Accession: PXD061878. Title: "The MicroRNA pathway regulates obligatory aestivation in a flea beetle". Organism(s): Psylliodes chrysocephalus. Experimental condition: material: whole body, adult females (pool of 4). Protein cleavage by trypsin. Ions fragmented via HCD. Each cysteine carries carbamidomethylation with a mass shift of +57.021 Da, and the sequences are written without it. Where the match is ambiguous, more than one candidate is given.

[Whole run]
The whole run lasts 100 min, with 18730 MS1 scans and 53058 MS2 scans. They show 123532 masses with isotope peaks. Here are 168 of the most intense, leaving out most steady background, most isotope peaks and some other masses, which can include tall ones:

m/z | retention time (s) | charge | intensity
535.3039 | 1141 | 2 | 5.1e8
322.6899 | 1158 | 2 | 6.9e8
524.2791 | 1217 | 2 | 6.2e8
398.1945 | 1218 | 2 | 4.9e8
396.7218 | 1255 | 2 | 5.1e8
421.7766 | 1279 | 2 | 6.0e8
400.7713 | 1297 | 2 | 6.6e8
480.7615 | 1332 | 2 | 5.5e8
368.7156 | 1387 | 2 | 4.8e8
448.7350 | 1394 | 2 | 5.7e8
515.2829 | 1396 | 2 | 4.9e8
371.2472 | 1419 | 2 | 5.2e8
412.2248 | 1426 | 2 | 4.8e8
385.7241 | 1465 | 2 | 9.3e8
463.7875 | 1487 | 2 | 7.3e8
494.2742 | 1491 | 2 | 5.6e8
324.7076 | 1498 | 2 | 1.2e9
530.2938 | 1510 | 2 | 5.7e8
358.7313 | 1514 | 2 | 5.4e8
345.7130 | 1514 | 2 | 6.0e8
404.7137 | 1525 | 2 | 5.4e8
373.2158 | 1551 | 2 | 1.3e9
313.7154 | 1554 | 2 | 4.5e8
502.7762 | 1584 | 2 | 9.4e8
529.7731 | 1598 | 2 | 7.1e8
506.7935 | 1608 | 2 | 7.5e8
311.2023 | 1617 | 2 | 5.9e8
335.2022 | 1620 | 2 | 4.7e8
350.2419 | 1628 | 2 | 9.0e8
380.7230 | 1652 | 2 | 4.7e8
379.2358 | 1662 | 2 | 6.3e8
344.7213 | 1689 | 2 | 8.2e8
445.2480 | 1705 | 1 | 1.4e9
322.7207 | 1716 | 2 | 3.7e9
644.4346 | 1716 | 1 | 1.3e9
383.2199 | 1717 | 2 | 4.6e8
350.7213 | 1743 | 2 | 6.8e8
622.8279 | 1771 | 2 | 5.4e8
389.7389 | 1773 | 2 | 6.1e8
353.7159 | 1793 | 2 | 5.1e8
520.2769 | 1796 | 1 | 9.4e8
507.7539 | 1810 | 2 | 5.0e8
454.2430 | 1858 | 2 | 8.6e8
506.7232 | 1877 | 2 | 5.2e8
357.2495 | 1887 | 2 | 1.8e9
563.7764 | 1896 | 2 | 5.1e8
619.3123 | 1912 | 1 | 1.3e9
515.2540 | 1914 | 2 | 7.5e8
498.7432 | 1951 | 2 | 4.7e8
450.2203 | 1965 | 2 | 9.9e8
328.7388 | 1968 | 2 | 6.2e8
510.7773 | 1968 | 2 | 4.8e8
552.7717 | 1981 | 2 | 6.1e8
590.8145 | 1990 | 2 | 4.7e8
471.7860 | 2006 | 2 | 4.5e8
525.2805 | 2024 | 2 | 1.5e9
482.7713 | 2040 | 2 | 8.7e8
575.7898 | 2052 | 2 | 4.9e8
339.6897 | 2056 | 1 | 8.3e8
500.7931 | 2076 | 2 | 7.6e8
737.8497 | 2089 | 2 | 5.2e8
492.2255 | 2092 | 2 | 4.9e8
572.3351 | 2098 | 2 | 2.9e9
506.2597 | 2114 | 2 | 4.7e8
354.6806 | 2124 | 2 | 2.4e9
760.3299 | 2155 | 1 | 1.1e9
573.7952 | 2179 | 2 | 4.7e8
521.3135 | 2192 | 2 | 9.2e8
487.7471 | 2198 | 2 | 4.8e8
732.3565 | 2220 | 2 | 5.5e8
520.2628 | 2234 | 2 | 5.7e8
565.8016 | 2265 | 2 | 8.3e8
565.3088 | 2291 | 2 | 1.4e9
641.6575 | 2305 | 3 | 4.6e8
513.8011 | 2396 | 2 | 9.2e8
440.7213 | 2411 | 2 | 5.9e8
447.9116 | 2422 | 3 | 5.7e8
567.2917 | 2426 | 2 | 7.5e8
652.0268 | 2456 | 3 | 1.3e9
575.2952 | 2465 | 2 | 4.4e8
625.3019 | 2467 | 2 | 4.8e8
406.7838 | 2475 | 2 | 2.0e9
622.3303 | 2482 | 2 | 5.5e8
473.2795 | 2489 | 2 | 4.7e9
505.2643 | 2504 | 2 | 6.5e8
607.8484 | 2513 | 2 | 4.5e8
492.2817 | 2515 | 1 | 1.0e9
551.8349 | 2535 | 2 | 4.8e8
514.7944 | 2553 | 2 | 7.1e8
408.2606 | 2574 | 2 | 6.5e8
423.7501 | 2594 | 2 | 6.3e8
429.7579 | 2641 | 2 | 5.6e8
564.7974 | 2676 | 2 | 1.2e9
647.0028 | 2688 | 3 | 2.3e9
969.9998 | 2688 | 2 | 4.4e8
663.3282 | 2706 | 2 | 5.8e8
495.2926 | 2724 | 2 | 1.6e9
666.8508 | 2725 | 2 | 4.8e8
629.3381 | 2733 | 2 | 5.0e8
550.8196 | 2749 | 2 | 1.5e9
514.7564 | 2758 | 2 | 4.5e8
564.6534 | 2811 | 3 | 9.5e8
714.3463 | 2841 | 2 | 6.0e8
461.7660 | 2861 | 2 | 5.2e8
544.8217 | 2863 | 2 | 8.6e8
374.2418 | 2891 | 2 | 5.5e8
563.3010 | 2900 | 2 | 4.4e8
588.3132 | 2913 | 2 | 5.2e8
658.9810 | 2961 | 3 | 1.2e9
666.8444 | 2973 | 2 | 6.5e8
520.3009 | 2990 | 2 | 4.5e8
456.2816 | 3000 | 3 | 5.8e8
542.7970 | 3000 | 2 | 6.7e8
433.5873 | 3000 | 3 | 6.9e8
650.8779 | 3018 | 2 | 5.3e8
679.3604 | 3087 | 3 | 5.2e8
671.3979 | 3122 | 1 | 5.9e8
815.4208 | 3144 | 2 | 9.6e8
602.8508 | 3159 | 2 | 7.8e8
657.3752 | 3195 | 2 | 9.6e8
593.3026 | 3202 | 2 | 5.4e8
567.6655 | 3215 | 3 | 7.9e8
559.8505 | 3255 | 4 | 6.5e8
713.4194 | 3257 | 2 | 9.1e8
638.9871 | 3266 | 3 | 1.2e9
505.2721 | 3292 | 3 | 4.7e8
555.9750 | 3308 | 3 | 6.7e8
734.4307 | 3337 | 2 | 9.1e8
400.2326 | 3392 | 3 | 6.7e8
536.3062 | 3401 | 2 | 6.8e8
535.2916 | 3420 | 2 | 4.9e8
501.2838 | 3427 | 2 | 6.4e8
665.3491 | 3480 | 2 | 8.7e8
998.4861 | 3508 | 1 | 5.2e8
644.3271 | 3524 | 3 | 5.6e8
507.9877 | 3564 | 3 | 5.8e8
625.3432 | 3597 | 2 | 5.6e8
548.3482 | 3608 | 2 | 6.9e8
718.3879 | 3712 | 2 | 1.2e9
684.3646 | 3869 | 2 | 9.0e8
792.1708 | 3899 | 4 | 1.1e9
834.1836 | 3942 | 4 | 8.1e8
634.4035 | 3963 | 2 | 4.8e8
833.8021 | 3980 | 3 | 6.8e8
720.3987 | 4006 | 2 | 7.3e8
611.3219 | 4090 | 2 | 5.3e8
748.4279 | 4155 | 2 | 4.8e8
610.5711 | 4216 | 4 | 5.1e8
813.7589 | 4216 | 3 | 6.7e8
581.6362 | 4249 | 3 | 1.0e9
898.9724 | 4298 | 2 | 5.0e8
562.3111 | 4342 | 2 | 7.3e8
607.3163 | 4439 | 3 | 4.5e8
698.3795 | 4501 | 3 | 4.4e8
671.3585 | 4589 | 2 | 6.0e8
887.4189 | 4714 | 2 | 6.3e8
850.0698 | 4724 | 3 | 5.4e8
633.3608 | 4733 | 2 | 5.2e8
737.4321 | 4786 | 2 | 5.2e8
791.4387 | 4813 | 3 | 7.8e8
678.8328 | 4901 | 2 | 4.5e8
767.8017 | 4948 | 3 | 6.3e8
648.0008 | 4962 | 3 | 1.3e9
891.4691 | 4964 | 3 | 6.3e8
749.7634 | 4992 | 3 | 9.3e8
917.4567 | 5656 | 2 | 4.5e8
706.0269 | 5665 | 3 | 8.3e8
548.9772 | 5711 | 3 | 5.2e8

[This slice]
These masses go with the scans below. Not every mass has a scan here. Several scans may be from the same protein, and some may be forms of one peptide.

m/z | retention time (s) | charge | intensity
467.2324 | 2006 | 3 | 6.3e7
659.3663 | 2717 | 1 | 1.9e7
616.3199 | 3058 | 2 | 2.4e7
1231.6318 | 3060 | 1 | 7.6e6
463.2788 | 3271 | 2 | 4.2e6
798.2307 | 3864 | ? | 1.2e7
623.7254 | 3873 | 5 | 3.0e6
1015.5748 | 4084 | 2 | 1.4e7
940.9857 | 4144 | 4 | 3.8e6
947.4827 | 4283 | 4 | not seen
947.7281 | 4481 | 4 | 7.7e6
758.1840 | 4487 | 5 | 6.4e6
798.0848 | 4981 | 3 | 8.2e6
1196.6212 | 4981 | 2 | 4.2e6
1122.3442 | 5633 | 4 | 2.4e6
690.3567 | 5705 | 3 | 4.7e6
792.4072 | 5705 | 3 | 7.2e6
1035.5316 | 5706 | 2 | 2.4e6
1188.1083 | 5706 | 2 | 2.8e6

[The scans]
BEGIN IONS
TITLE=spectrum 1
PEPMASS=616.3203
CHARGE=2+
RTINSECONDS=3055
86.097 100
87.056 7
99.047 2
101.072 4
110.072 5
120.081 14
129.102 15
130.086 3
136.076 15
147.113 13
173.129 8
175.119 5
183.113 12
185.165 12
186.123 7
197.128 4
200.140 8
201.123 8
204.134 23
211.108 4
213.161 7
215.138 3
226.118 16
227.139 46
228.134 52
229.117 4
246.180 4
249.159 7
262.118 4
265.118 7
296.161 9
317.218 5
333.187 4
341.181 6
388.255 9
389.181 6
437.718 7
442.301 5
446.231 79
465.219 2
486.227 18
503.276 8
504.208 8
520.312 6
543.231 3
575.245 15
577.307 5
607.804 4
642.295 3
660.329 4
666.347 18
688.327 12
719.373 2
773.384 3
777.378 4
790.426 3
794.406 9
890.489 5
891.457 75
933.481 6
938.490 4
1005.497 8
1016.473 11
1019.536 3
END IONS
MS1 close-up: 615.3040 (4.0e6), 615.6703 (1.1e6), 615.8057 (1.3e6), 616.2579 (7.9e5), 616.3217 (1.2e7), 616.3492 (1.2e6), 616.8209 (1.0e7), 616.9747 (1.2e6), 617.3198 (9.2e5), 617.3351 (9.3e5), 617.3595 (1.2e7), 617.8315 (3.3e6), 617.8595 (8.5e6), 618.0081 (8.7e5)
Peak labels: y1 at 147.11, y2 at 204.13, y3 at 317.22, y4 at 388.26, y6 at 666.35, y7 at 794.41, y8 at 891.46, y8++ at 446.23, y9 at 1005.50, b2 at 227.14, b3 at 341.18, y1-H2O at 129.10, y1-NH3 at 130.09, y2-H2O at 186.12, y7-NH3 at 777.38, y8-NH3++ at 437.72, parent-NH3++ at 607.80, int. LN-CO at 200.14, int. PQ at 226.12, int. LN at 228.13, int. PQY at 389.18, int. PQYD at 504.21, int. PQYDA at 575.25, int. PQYDAI at 688.33, immonium L/I at 86.10, immonium N at 87.06, immonium Q at 101.07, immonium Y at 136.08
Putative IDs:
- [Acetyl]-ALNPQYDAIGK (0.99)

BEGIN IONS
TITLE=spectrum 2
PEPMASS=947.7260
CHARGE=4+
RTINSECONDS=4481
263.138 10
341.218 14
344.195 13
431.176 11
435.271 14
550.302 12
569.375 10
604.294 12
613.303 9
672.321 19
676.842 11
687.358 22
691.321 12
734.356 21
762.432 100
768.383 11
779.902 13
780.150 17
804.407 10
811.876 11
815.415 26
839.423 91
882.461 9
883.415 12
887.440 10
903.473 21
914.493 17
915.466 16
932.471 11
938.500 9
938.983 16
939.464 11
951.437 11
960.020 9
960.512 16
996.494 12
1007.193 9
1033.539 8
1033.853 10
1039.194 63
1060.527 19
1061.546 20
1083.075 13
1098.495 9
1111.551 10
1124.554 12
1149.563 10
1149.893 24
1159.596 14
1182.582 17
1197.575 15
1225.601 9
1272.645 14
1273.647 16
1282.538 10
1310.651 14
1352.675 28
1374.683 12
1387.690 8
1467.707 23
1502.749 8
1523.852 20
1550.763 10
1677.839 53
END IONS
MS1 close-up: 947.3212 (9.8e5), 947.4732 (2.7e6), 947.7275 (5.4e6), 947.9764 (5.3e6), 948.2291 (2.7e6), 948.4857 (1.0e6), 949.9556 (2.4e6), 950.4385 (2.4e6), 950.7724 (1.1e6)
Peak labels: y3 at 435.27, y4 at 550.30, y5 at 687.36, y6 at 815.42, y7 at 914.49, y8 at 1061.55, y11 at 1352.68, y11++ at 676.84, y12 at 1467.71, y12++ at 734.36, y14 at 1677.84, y14++ at 839.42, y15++ at 903.47, y16++ at 960.02, y18++ at 1083.08, y26+++ at 1039.19, y29+++ at 1149.56, y30+++ at 1182.58, b3 at 341.22, b6 at 672.32, b14++ at 811.88, b27++ at 1550.76, int. VDTD at 431.18, y29+++ iso1 at 1149.89
Putative IDs:
- LQVDTDPPHDYNQVFVLKPLN[Deamidated]GSFFVQHDIFR isolated at M+1 (0.90)

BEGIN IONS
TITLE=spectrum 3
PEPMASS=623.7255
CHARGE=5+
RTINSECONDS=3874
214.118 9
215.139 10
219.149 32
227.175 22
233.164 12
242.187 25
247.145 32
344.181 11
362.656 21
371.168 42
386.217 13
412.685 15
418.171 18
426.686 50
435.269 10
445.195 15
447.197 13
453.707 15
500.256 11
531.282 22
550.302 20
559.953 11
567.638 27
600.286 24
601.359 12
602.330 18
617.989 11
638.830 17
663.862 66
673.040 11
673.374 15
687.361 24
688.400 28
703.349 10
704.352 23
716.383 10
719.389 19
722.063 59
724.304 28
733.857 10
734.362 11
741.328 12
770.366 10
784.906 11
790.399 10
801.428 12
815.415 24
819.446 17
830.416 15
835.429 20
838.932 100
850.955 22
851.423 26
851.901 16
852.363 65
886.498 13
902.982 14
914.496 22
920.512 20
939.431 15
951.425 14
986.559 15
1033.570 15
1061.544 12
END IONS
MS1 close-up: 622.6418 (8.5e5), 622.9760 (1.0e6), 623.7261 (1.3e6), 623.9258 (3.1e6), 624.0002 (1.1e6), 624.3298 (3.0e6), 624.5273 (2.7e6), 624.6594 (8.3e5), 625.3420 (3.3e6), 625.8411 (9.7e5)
Peak labels: y3 at 435.27, y4 at 550.30, y5 at 687.36, y5++ at 344.18, y6 at 815.42, y7 at 914.50, y8 at 1061.54, y8++ at 531.28, y12++ at 733.86, y13++ at 790.40, y14++ at 838.93, y15++ at 902.98, y15+++ at 602.33, y17+++ at 673.04, y18+++ at 722.06, b4 at 447.20, b6 at 724.30, b6++ at 362.66, b7 at 852.36, b7++ at 426.69, b8 at 951.43, y14-NH3++ at 830.42, b7-NH3++ at 418.17, int. VF-CO at 219.15, int. LK at 242.19, int. VF at 247.15, y17+++ iso1 at 673.37, y12++ iso1 at 734.36
Putative IDs:
- PPHDYNQVFVLKPLNGSFFVQHDIFR (0.99)

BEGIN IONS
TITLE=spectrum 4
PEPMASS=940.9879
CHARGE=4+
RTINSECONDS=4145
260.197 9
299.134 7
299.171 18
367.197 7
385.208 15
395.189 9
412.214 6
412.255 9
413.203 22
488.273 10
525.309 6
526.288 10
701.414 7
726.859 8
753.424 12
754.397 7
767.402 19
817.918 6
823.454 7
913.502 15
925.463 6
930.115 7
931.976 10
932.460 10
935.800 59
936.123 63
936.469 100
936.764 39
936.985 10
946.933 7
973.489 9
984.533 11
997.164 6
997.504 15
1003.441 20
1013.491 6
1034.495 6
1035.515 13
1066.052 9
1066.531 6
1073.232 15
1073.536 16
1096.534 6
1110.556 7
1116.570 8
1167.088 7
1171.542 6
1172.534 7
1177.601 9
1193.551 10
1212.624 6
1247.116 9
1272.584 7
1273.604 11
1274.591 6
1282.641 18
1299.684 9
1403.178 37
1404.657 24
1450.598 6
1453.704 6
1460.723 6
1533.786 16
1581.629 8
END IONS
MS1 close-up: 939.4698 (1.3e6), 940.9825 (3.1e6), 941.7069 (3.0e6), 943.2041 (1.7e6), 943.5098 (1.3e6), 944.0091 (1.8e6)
Peak labels: y2 at 260.20, y6 at 701.41, y8 at 913.50, y9 at 984.53, y11 at 1212.62, y12 at 1299.68, y14 at 1533.79, y14++ at 767.40, y15++ at 817.92, y23++ at 1282.64, y26++ at 1403.18, y26+++ at 935.80, y27+++ at 973.49, y28+++ at 997.16, y31+++ at 1110.56, y23-H2O++ at 1273.60, b3-H2O at 299.13, b4-H2O at 412.21, b4-NH3 at 413.20, b5-H2O at 525.31, b5-NH3 at 526.29, b7-NH3 at 753.42, b8-H2O at 823.45, b19-H2O++ at 997.50, int. NIA at 299.17, int. INIA at 412.26
Putative IDs:
- QTSIINIAIPGSHDSFTTQITPHSDIAPDAEQILK isolated at M+2 (0.80)
- QTSIIN[Deamidated]IAIPGSHDSFTTQITPHSDIAPDAEQILK isolated at M+1 (0.05)
The 1 Da shift has two readings: isotope or deamidation.

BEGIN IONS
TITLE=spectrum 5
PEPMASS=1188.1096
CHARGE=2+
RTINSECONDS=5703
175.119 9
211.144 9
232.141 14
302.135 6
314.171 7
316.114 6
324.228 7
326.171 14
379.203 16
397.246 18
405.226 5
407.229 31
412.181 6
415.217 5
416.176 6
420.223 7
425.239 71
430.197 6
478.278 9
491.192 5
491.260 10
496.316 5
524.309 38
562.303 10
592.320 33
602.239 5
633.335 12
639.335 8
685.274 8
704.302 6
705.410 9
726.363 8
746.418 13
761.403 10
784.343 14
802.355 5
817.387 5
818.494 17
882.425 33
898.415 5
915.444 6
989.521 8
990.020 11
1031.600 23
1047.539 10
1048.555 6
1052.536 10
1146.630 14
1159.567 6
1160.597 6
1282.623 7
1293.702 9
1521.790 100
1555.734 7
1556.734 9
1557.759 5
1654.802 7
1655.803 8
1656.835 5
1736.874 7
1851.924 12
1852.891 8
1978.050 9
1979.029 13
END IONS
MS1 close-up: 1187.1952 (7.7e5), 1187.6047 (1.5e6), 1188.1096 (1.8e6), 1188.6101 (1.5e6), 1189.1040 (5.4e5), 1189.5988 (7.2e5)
Peak labels: y1 at 175.12, y2 at 232.14, y4 at 478.28, y5 at 592.32, y6 at 705.41, y7 at 818.49, y10 at 1031.60, y11 at 1146.63, y12 at 1293.70, y14 at 1521.79, y14++ at 761.40, y16 at 1736.87, b3 at 326.17, b4 at 425.24, b5 at 524.31, b6 at 639.34, b7 at 726.36, b4-H2O at 407.23, a4 at 397.25, a5 at 496.32, int. VDS at 302.14, int. VVD at 314.17, int. TVVD at 415.22, int. VDSQ at 430.20
Putative IDs:
- [Gln->pyro-Glu]-QITVVDSQPMFDGGVLINVFGR (0.99)

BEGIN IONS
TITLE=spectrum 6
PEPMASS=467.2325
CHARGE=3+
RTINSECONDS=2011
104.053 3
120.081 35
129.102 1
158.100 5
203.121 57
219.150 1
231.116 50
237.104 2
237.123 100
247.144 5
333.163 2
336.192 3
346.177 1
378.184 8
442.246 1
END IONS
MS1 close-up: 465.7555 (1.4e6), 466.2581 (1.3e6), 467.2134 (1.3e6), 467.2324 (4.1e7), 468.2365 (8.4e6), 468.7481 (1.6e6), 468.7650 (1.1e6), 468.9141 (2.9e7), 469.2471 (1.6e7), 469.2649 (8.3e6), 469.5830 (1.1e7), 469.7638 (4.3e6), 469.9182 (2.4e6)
Peak labels: none made
Putative IDs: none found

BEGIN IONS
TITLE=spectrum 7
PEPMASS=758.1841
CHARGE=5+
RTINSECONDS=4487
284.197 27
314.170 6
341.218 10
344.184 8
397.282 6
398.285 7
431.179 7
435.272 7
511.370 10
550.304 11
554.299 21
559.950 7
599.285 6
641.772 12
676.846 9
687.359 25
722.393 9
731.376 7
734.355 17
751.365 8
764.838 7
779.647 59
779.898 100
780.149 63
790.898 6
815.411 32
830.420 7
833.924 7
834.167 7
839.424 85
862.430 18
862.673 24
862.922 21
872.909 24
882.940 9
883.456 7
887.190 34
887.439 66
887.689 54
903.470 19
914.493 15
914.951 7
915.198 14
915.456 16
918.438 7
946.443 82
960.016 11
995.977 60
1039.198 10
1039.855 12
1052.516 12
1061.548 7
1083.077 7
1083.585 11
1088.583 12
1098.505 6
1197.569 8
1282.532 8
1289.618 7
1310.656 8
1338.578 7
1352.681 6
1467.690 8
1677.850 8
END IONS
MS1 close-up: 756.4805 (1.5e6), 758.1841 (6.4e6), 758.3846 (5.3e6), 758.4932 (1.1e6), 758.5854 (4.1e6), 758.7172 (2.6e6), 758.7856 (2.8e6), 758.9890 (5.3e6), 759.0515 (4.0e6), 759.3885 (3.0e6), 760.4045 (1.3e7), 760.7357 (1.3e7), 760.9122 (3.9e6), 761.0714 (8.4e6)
Against scan 3, this peptide measures about 672.29 Da heavier. Recurring here: scan 3's y3, y4, y5, y5++, y6, y7 and y8.
Peak labels: y3 at 435.27, y4 at 550.30, y5 at 687.36, y5++ at 344.18, y6 at 815.41, y7 at 914.49, y8 at 1061.55, y11 at 1352.68, y11++ at 676.85, y12 at 1467.69, y12++ at 734.36, y13++ at 790.90, y14 at 1677.85, y14++ at 839.42, y14+++ at 559.95, y15++ at 903.47, y16++ at 960.02, y18++ at 1083.08, y18+++ at 722.39, y26+++ at 1039.20, b3 at 341.22, y14-H2O++ at 830.42, b7-H2O at 751.37, int. VDTD at 431.18, y18++ iso1 at 1083.59
Putative IDs:
- LQVDTDPPHDYNQVFVLKPLN[Deamidated]GSFFVQHDIFR (0.90)

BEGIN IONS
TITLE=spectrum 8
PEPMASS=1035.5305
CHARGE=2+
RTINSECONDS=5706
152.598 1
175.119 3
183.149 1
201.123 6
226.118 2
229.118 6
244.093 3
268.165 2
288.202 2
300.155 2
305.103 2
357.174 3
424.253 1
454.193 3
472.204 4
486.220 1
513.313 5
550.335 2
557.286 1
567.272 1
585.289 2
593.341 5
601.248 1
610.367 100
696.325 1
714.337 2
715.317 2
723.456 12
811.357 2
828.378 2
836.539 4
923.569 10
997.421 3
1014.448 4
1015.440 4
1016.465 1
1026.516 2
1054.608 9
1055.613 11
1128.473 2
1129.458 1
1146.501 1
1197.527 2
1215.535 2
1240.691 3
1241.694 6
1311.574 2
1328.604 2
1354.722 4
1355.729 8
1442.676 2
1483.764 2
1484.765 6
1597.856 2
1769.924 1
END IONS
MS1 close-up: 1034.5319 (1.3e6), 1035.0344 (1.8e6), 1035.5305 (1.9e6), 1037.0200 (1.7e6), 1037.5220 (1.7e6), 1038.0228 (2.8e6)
Peak labels: y1 at 175.12, y2 at 288.20, y4 at 513.31, y5 at 610.37, y6 at 723.46, y7 at 836.54, y8 at 923.57, y9 at 1054.61, y10 at 1240.69, y11 at 1354.72, y12 at 1483.76, b2 at 229.12, b3 at 300.16, b4 at 357.17, b5 at 472.20, b6 at 585.29, b7 at 714.34, b8 at 828.38, b9 at 1014.45, y5-NH3 at 593.34, b5-H2O at 454.19, b6-H2O at 567.27, b7-H2O at 696.33, b8-NH3 at 811.36, b9-NH3 at 997.42, b10-NH3 at 1128.47, b12-NH3 at 1328.60, a2 at 201.12, int. PQ at 226.12, int. EN at 244.09, y9 iso1 at 1055.61, y10 iso1 at 1241.69, y11 iso1 at 1355.73, y12 iso1 at 1484.77
Putative IDs:
- DLAGDLENWMSLLPPQLR isolated at M+2 (0.65)
- DLAGDLEN[Deamidated]WMSLLPPQLR isolated at M+1 (0.30)
The 1 Da shift has two readings: isotope or deamidation.

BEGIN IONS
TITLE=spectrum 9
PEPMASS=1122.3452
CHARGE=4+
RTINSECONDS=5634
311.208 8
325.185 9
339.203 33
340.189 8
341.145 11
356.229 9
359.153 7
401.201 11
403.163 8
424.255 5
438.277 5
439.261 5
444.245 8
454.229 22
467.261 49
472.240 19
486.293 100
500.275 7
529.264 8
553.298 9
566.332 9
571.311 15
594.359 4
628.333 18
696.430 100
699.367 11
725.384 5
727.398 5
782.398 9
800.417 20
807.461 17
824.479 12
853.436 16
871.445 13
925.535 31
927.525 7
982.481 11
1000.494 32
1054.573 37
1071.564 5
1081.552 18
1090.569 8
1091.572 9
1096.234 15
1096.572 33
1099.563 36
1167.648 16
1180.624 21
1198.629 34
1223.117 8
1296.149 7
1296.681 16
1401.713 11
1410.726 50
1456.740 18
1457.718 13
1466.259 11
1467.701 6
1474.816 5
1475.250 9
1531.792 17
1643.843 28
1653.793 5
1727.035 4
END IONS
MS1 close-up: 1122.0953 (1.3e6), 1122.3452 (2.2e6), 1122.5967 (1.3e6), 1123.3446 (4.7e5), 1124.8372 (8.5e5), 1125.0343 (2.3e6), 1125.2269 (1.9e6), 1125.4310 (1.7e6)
Peak labels: none made
Putative IDs: no confident match

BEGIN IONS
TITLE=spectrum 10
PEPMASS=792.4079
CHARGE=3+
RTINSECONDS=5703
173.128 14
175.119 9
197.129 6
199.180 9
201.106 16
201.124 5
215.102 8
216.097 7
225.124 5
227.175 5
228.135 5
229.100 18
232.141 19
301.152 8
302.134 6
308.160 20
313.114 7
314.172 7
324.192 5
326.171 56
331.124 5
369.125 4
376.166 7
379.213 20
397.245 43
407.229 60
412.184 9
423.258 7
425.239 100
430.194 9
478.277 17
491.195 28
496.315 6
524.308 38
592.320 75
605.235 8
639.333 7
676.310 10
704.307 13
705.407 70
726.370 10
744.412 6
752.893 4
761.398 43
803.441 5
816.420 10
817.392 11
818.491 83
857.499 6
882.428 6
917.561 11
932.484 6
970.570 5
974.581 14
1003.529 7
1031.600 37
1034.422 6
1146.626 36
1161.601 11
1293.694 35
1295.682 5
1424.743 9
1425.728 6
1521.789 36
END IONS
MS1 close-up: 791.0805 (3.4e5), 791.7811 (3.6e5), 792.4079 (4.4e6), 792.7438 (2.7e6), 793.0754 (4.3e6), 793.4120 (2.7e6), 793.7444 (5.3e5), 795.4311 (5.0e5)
The same neutral mass as scan 5, at another charge and at about the same time. Shared peaks include scan 5's y5, y6, y7, y10, y11, y12, y14 and y14++.
Peak labels: y1 at 175.12, y2 at 232.14, y3 at 379.21, y4 at 478.28, y5 at 592.32, y6 at 705.41, y7 at 818.49, y8 at 917.56, y9 at 974.58, y10 at 1031.60, y11 at 1146.63, y12 at 1293.69, y13 at 1424.74, y14 at 1521.79, y14++ at 761.40, b2 at 225.12, b3 at 326.17, b4 at 425.24, b5 at 524.31, b6 at 639.33, b7 at 726.37, y14-NH3++ at 752.89, y15-H2O++ at 816.42, b3-H2O at 308.16, b4-H2O at 407.23, a2 at 197.13, a4 at 397.25, a5 at 496.32, int. TV-CO at 173.13, int. LI-CO at 199.18, int. PM-CO at 201.11, int. TV at 201.12, int. VD at 215.10, int. SQ at 216.10, int. LI at 227.18, int. IN at 228.14, int. PM at 229.10, int. VDS at 302.13, int. DSQ-H2O at 313.11, int. VVD at 314.17, int. DSQ at 331.12, int. PMF at 376.17, int. VDSQ at 430.19, int. PMFD at 491.20, int. PMFDGG at 605.24
Putative IDs:
- [Gln->pyro-Glu]-QITVVDSQPMFDGGVLINVFGR (0.99)

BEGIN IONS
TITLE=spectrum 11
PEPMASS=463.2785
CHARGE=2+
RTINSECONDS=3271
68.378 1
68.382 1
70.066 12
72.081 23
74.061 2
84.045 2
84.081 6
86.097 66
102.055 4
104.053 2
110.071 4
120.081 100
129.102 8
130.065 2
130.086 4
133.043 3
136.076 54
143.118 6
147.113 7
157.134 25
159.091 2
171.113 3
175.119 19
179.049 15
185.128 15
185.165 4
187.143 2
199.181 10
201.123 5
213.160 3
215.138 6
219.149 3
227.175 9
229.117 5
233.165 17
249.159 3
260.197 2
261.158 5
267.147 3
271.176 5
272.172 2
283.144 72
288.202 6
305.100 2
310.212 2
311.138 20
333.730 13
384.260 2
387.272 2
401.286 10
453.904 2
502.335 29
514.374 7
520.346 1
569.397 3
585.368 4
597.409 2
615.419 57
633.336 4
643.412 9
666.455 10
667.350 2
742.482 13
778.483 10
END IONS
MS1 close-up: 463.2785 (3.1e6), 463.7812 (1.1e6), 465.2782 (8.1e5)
Peak labels: y1 at 175.12, y2 at 288.20, y3 at 401.29, y4 at 502.34, y5 at 615.42, y6 at 778.48, b2 at 311.14, y2-NH3 at 271.18, y3-NH3 at 384.26, y5-H2O at 597.41, a2 at 283.14, int. LT-CO at 187.14, int. LI-CO at 199.18, int. LT at 215.14, int. LI at 227.18, immonium T at 74.06, immonium L/I at 86.10, immonium F at 120.08, immonium Y at 136.08
Putative IDs:
- FYLTLIR (0.50)
- FYITLLR (0.50)
The sequence fits with Ile and with Leu.

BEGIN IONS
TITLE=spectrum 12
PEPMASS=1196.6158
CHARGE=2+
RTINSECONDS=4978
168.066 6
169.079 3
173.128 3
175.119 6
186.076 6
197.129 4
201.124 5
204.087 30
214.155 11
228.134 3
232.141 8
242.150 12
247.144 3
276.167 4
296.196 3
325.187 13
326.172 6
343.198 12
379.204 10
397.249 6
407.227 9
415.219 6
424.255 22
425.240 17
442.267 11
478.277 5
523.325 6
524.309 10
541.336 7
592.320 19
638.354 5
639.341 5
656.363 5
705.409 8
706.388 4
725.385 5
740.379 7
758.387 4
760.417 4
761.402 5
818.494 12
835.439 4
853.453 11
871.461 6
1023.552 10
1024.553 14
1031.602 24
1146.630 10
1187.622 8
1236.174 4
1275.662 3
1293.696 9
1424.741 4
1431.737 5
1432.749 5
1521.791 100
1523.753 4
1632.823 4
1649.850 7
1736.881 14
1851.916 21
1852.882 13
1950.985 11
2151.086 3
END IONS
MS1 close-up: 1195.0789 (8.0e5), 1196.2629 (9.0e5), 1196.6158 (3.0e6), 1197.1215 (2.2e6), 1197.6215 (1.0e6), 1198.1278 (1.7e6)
Compared with scan 5, this peptide measures about 17.01 Da heavier. Recurring here: that scan's y6, y7, y10, y11, y12, y14, y14++ and y16. Shifted by that mass: scan 5's b6 to 656.36.
Peak labels: y1 at 175.12, y2 at 232.14, y3 at 379.20, y4 at 478.28, y5 at 592.32, y6 at 705.41, y7 at 818.49, y10 at 1031.60, y11 at 1146.63, y12 at 1293.70, y13 at 1424.74, y14 at 1521.79, y14++ at 761.40, y15 at 1649.85, y16 at 1736.88, y17 at 1851.92, y18 at 1950.99, y20 at 2151.09, b2 at 242.15, b3 at 343.20, b4 at 442.27, b5 at 541.34, b6 at 656.36, b8 at 871.46, y15-NH3 at 1632.82, b3-H2O at 325.19, b3-NH3 at 326.17, b4-H2O at 424.26, b4-NH3 at 425.24, b5-H2O at 523.33, b5-NH3 at 524.31, b6-H2O at 638.35, b6-NH3 at 639.34, b7-H2O at 725.39, b8-H2O at 853.45, a2 at 214.16, parent-H2O++ at 1187.62, int. TV-CO at 173.13, int. TV at 201.12, int. IN at 228.13, int. VF at 247.14, int. TVVD at 415.22
Putative IDs:
- QITVVDSQPMFDGGVLINVFGR (0.99)

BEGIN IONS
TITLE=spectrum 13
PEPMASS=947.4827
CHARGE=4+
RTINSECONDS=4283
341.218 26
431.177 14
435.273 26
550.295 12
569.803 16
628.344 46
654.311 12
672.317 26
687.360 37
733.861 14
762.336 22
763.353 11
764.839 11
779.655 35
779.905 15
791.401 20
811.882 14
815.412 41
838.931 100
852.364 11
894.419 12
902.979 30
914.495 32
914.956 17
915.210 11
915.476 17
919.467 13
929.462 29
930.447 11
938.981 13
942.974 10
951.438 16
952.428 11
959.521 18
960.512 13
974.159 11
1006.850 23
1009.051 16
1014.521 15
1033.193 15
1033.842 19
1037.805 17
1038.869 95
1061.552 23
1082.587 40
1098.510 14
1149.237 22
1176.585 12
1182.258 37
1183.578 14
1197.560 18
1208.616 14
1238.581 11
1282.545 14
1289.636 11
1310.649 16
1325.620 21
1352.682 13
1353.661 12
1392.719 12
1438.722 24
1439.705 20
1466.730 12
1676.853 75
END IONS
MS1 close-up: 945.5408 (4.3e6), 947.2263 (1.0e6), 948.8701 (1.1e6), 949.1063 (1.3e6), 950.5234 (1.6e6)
Peak labels: y3 at 435.27, y4 at 550.30, y5 at 687.36, y6 at 815.41, y7 at 914.50, y8 at 1061.55, y9 at 1208.62, y11 at 1352.68, y12 at 1466.73, y12++ at 733.86, y14 at 1676.85, y14++ at 838.93, y15++ at 902.98, y16++ at 959.52, y17++ at 1009.05, y18++ at 1082.59, y24+++ at 974.16, y26+++ at 1038.87, y29+++ at 1149.24, y30+++ at 1182.26, b3 at 341.22, b6 at 672.32, b13++ at 762.34, b14++ at 811.88, b23++ at 1289.64, b27+++ at 1033.84, b6-H2O at 654.31, parent-NH3++++ at 942.97, int. VDTD at 431.18
Putative IDs:
- LQVDTDPPHDYNQVFVLKPLNGSFFVQHDIFR isolated at M+1 (0.98)

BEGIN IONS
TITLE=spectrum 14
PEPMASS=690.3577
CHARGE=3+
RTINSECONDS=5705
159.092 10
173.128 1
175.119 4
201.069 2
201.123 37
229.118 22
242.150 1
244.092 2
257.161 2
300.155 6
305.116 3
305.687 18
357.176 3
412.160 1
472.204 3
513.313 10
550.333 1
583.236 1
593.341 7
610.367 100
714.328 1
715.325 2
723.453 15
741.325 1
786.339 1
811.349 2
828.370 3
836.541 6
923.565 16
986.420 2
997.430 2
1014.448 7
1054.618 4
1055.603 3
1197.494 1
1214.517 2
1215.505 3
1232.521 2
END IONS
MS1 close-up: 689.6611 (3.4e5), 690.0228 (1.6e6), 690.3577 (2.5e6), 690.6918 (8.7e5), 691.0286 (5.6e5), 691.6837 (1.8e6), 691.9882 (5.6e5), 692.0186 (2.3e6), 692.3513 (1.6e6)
Peak labels: y1 at 175.12, y4 at 513.31, y4++ at 257.16, y5 at 610.37, y5++ at 305.69, y6 at 723.45, y7 at 836.54, y8 at 923.57, y9 at 1054.62, b2 at 229.12, b3 at 300.16, b4 at 357.18, b5 at 472.20, b7 at 714.33, b8 at 828.37, b9 at 1014.45, b11 at 1232.52, y5-NH3 at 593.34, b8-NH3 at 811.35, b9-NH3 at 997.43, b11-H2O at 1214.52, b11-NH3 at 1215.51, a2 at 201.12, int. QL at 242.15, int. EN at 244.09, immonium W at 159.09, b7 iso1 at 715.33
Putative IDs:
- DLAGDLENWMSLLPPQLR isolated at M+1 (0.99)

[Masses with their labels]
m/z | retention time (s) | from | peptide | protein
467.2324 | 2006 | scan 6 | unlabelled | -
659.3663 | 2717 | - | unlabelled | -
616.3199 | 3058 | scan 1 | [Acetyl]-ALNPQYDAIGK | NTF2-related export protein (A0A9P0CFF6)
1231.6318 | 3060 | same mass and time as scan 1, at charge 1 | [Acetyl]-ALNPQYDAIGK | NTF2-related export protein (A0A9P0CFF6)
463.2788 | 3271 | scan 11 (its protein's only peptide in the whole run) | FYLTLIR (I or L uncertain) | Heparan-sulfate 6-O-sulfotransferase (A0A9P0G9A2) (rests on one peptide)
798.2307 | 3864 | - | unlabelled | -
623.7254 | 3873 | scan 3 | PPHDYNQVFVLKPLNGSFFVQHDIFR | NTF2-related export protein (A0A9P0CFF6)
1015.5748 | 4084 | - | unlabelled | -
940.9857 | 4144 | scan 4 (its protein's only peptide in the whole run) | QTSIINIAIPGSHDSFTTQITPHSDIAPDAEQILK isolated at M+2 (uncertain) | Phosphatidylinositol-specific phospholipase C X domain-containing protein (A0A9P0CM97) (rests on one peptide)
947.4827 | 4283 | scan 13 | LQVDTDPPHDYNQVFVLKPLNGSFFVQHDIFR isolated at M+1 | NTF2-related export protein (A0A9P0CFF6)
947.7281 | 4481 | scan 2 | LQVDTDPPHDYNQVFVLKPLN[Deamidated]GSFFVQHDIFR isolated at M+1 | NTF2-related export protein (A0A9P0CFF6)
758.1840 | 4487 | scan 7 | LQVDTDPPHDYNQVFVLKPLN[Deamidated]GSFFVQHDIFR | NTF2-related export protein (A0A9P0CFF6)
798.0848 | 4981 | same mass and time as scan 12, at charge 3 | QITVVDSQPMFDGGVLINVFGR | NTF2-related export protein (A0A9P0CFF6)
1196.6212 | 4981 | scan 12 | QITVVDSQPMFDGGVLINVFGR | NTF2-related export protein (A0A9P0CFF6)
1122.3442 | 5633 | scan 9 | unlabelled | -
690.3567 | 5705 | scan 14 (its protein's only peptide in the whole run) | DLAGDLENWMSLLPPQLR isolated at M+1 | Phosphatidylinositol-specific phospholipase C X domain-containing protein (A0A9P0CM97) (rests on one peptide)
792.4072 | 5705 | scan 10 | [Gln->pyro-Glu]-QITVVDSQPMFDGGVLINVFGR | NTF2-related export protein (A0A9P0CFF6)
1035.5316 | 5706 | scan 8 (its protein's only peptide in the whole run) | DLAGDLENWMSLLPPQLR isolated at M+2 (uncertain) | Phosphatidylinositol-specific phospholipase C X domain-containing protein (A0A9P0CM97) (rests on one peptide)
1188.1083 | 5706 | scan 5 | [Gln->pyro-Glu]-QITVVDSQPMFDGGVLINVFGR | NTF2-related export protein (A0A9P0CFF6)

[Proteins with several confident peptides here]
- Scans 1, 2, 3, 5, 7, 10, 12 and 13: 4 peptides of NTF2-related export protein (PSYICH_LOCUS1654, A0A9P0CFF6). These scans cover residues 2-12 and 70-123 of its 130 residues.
- Scans 4, 8 and 14: 2 peptides of Phosphatidylinositol-specific phospholipase C X domain-containing protein (PSYICH_LOCUS3569, A0A9P0CM97). These scans cover residues 10-62 of its 317 residues.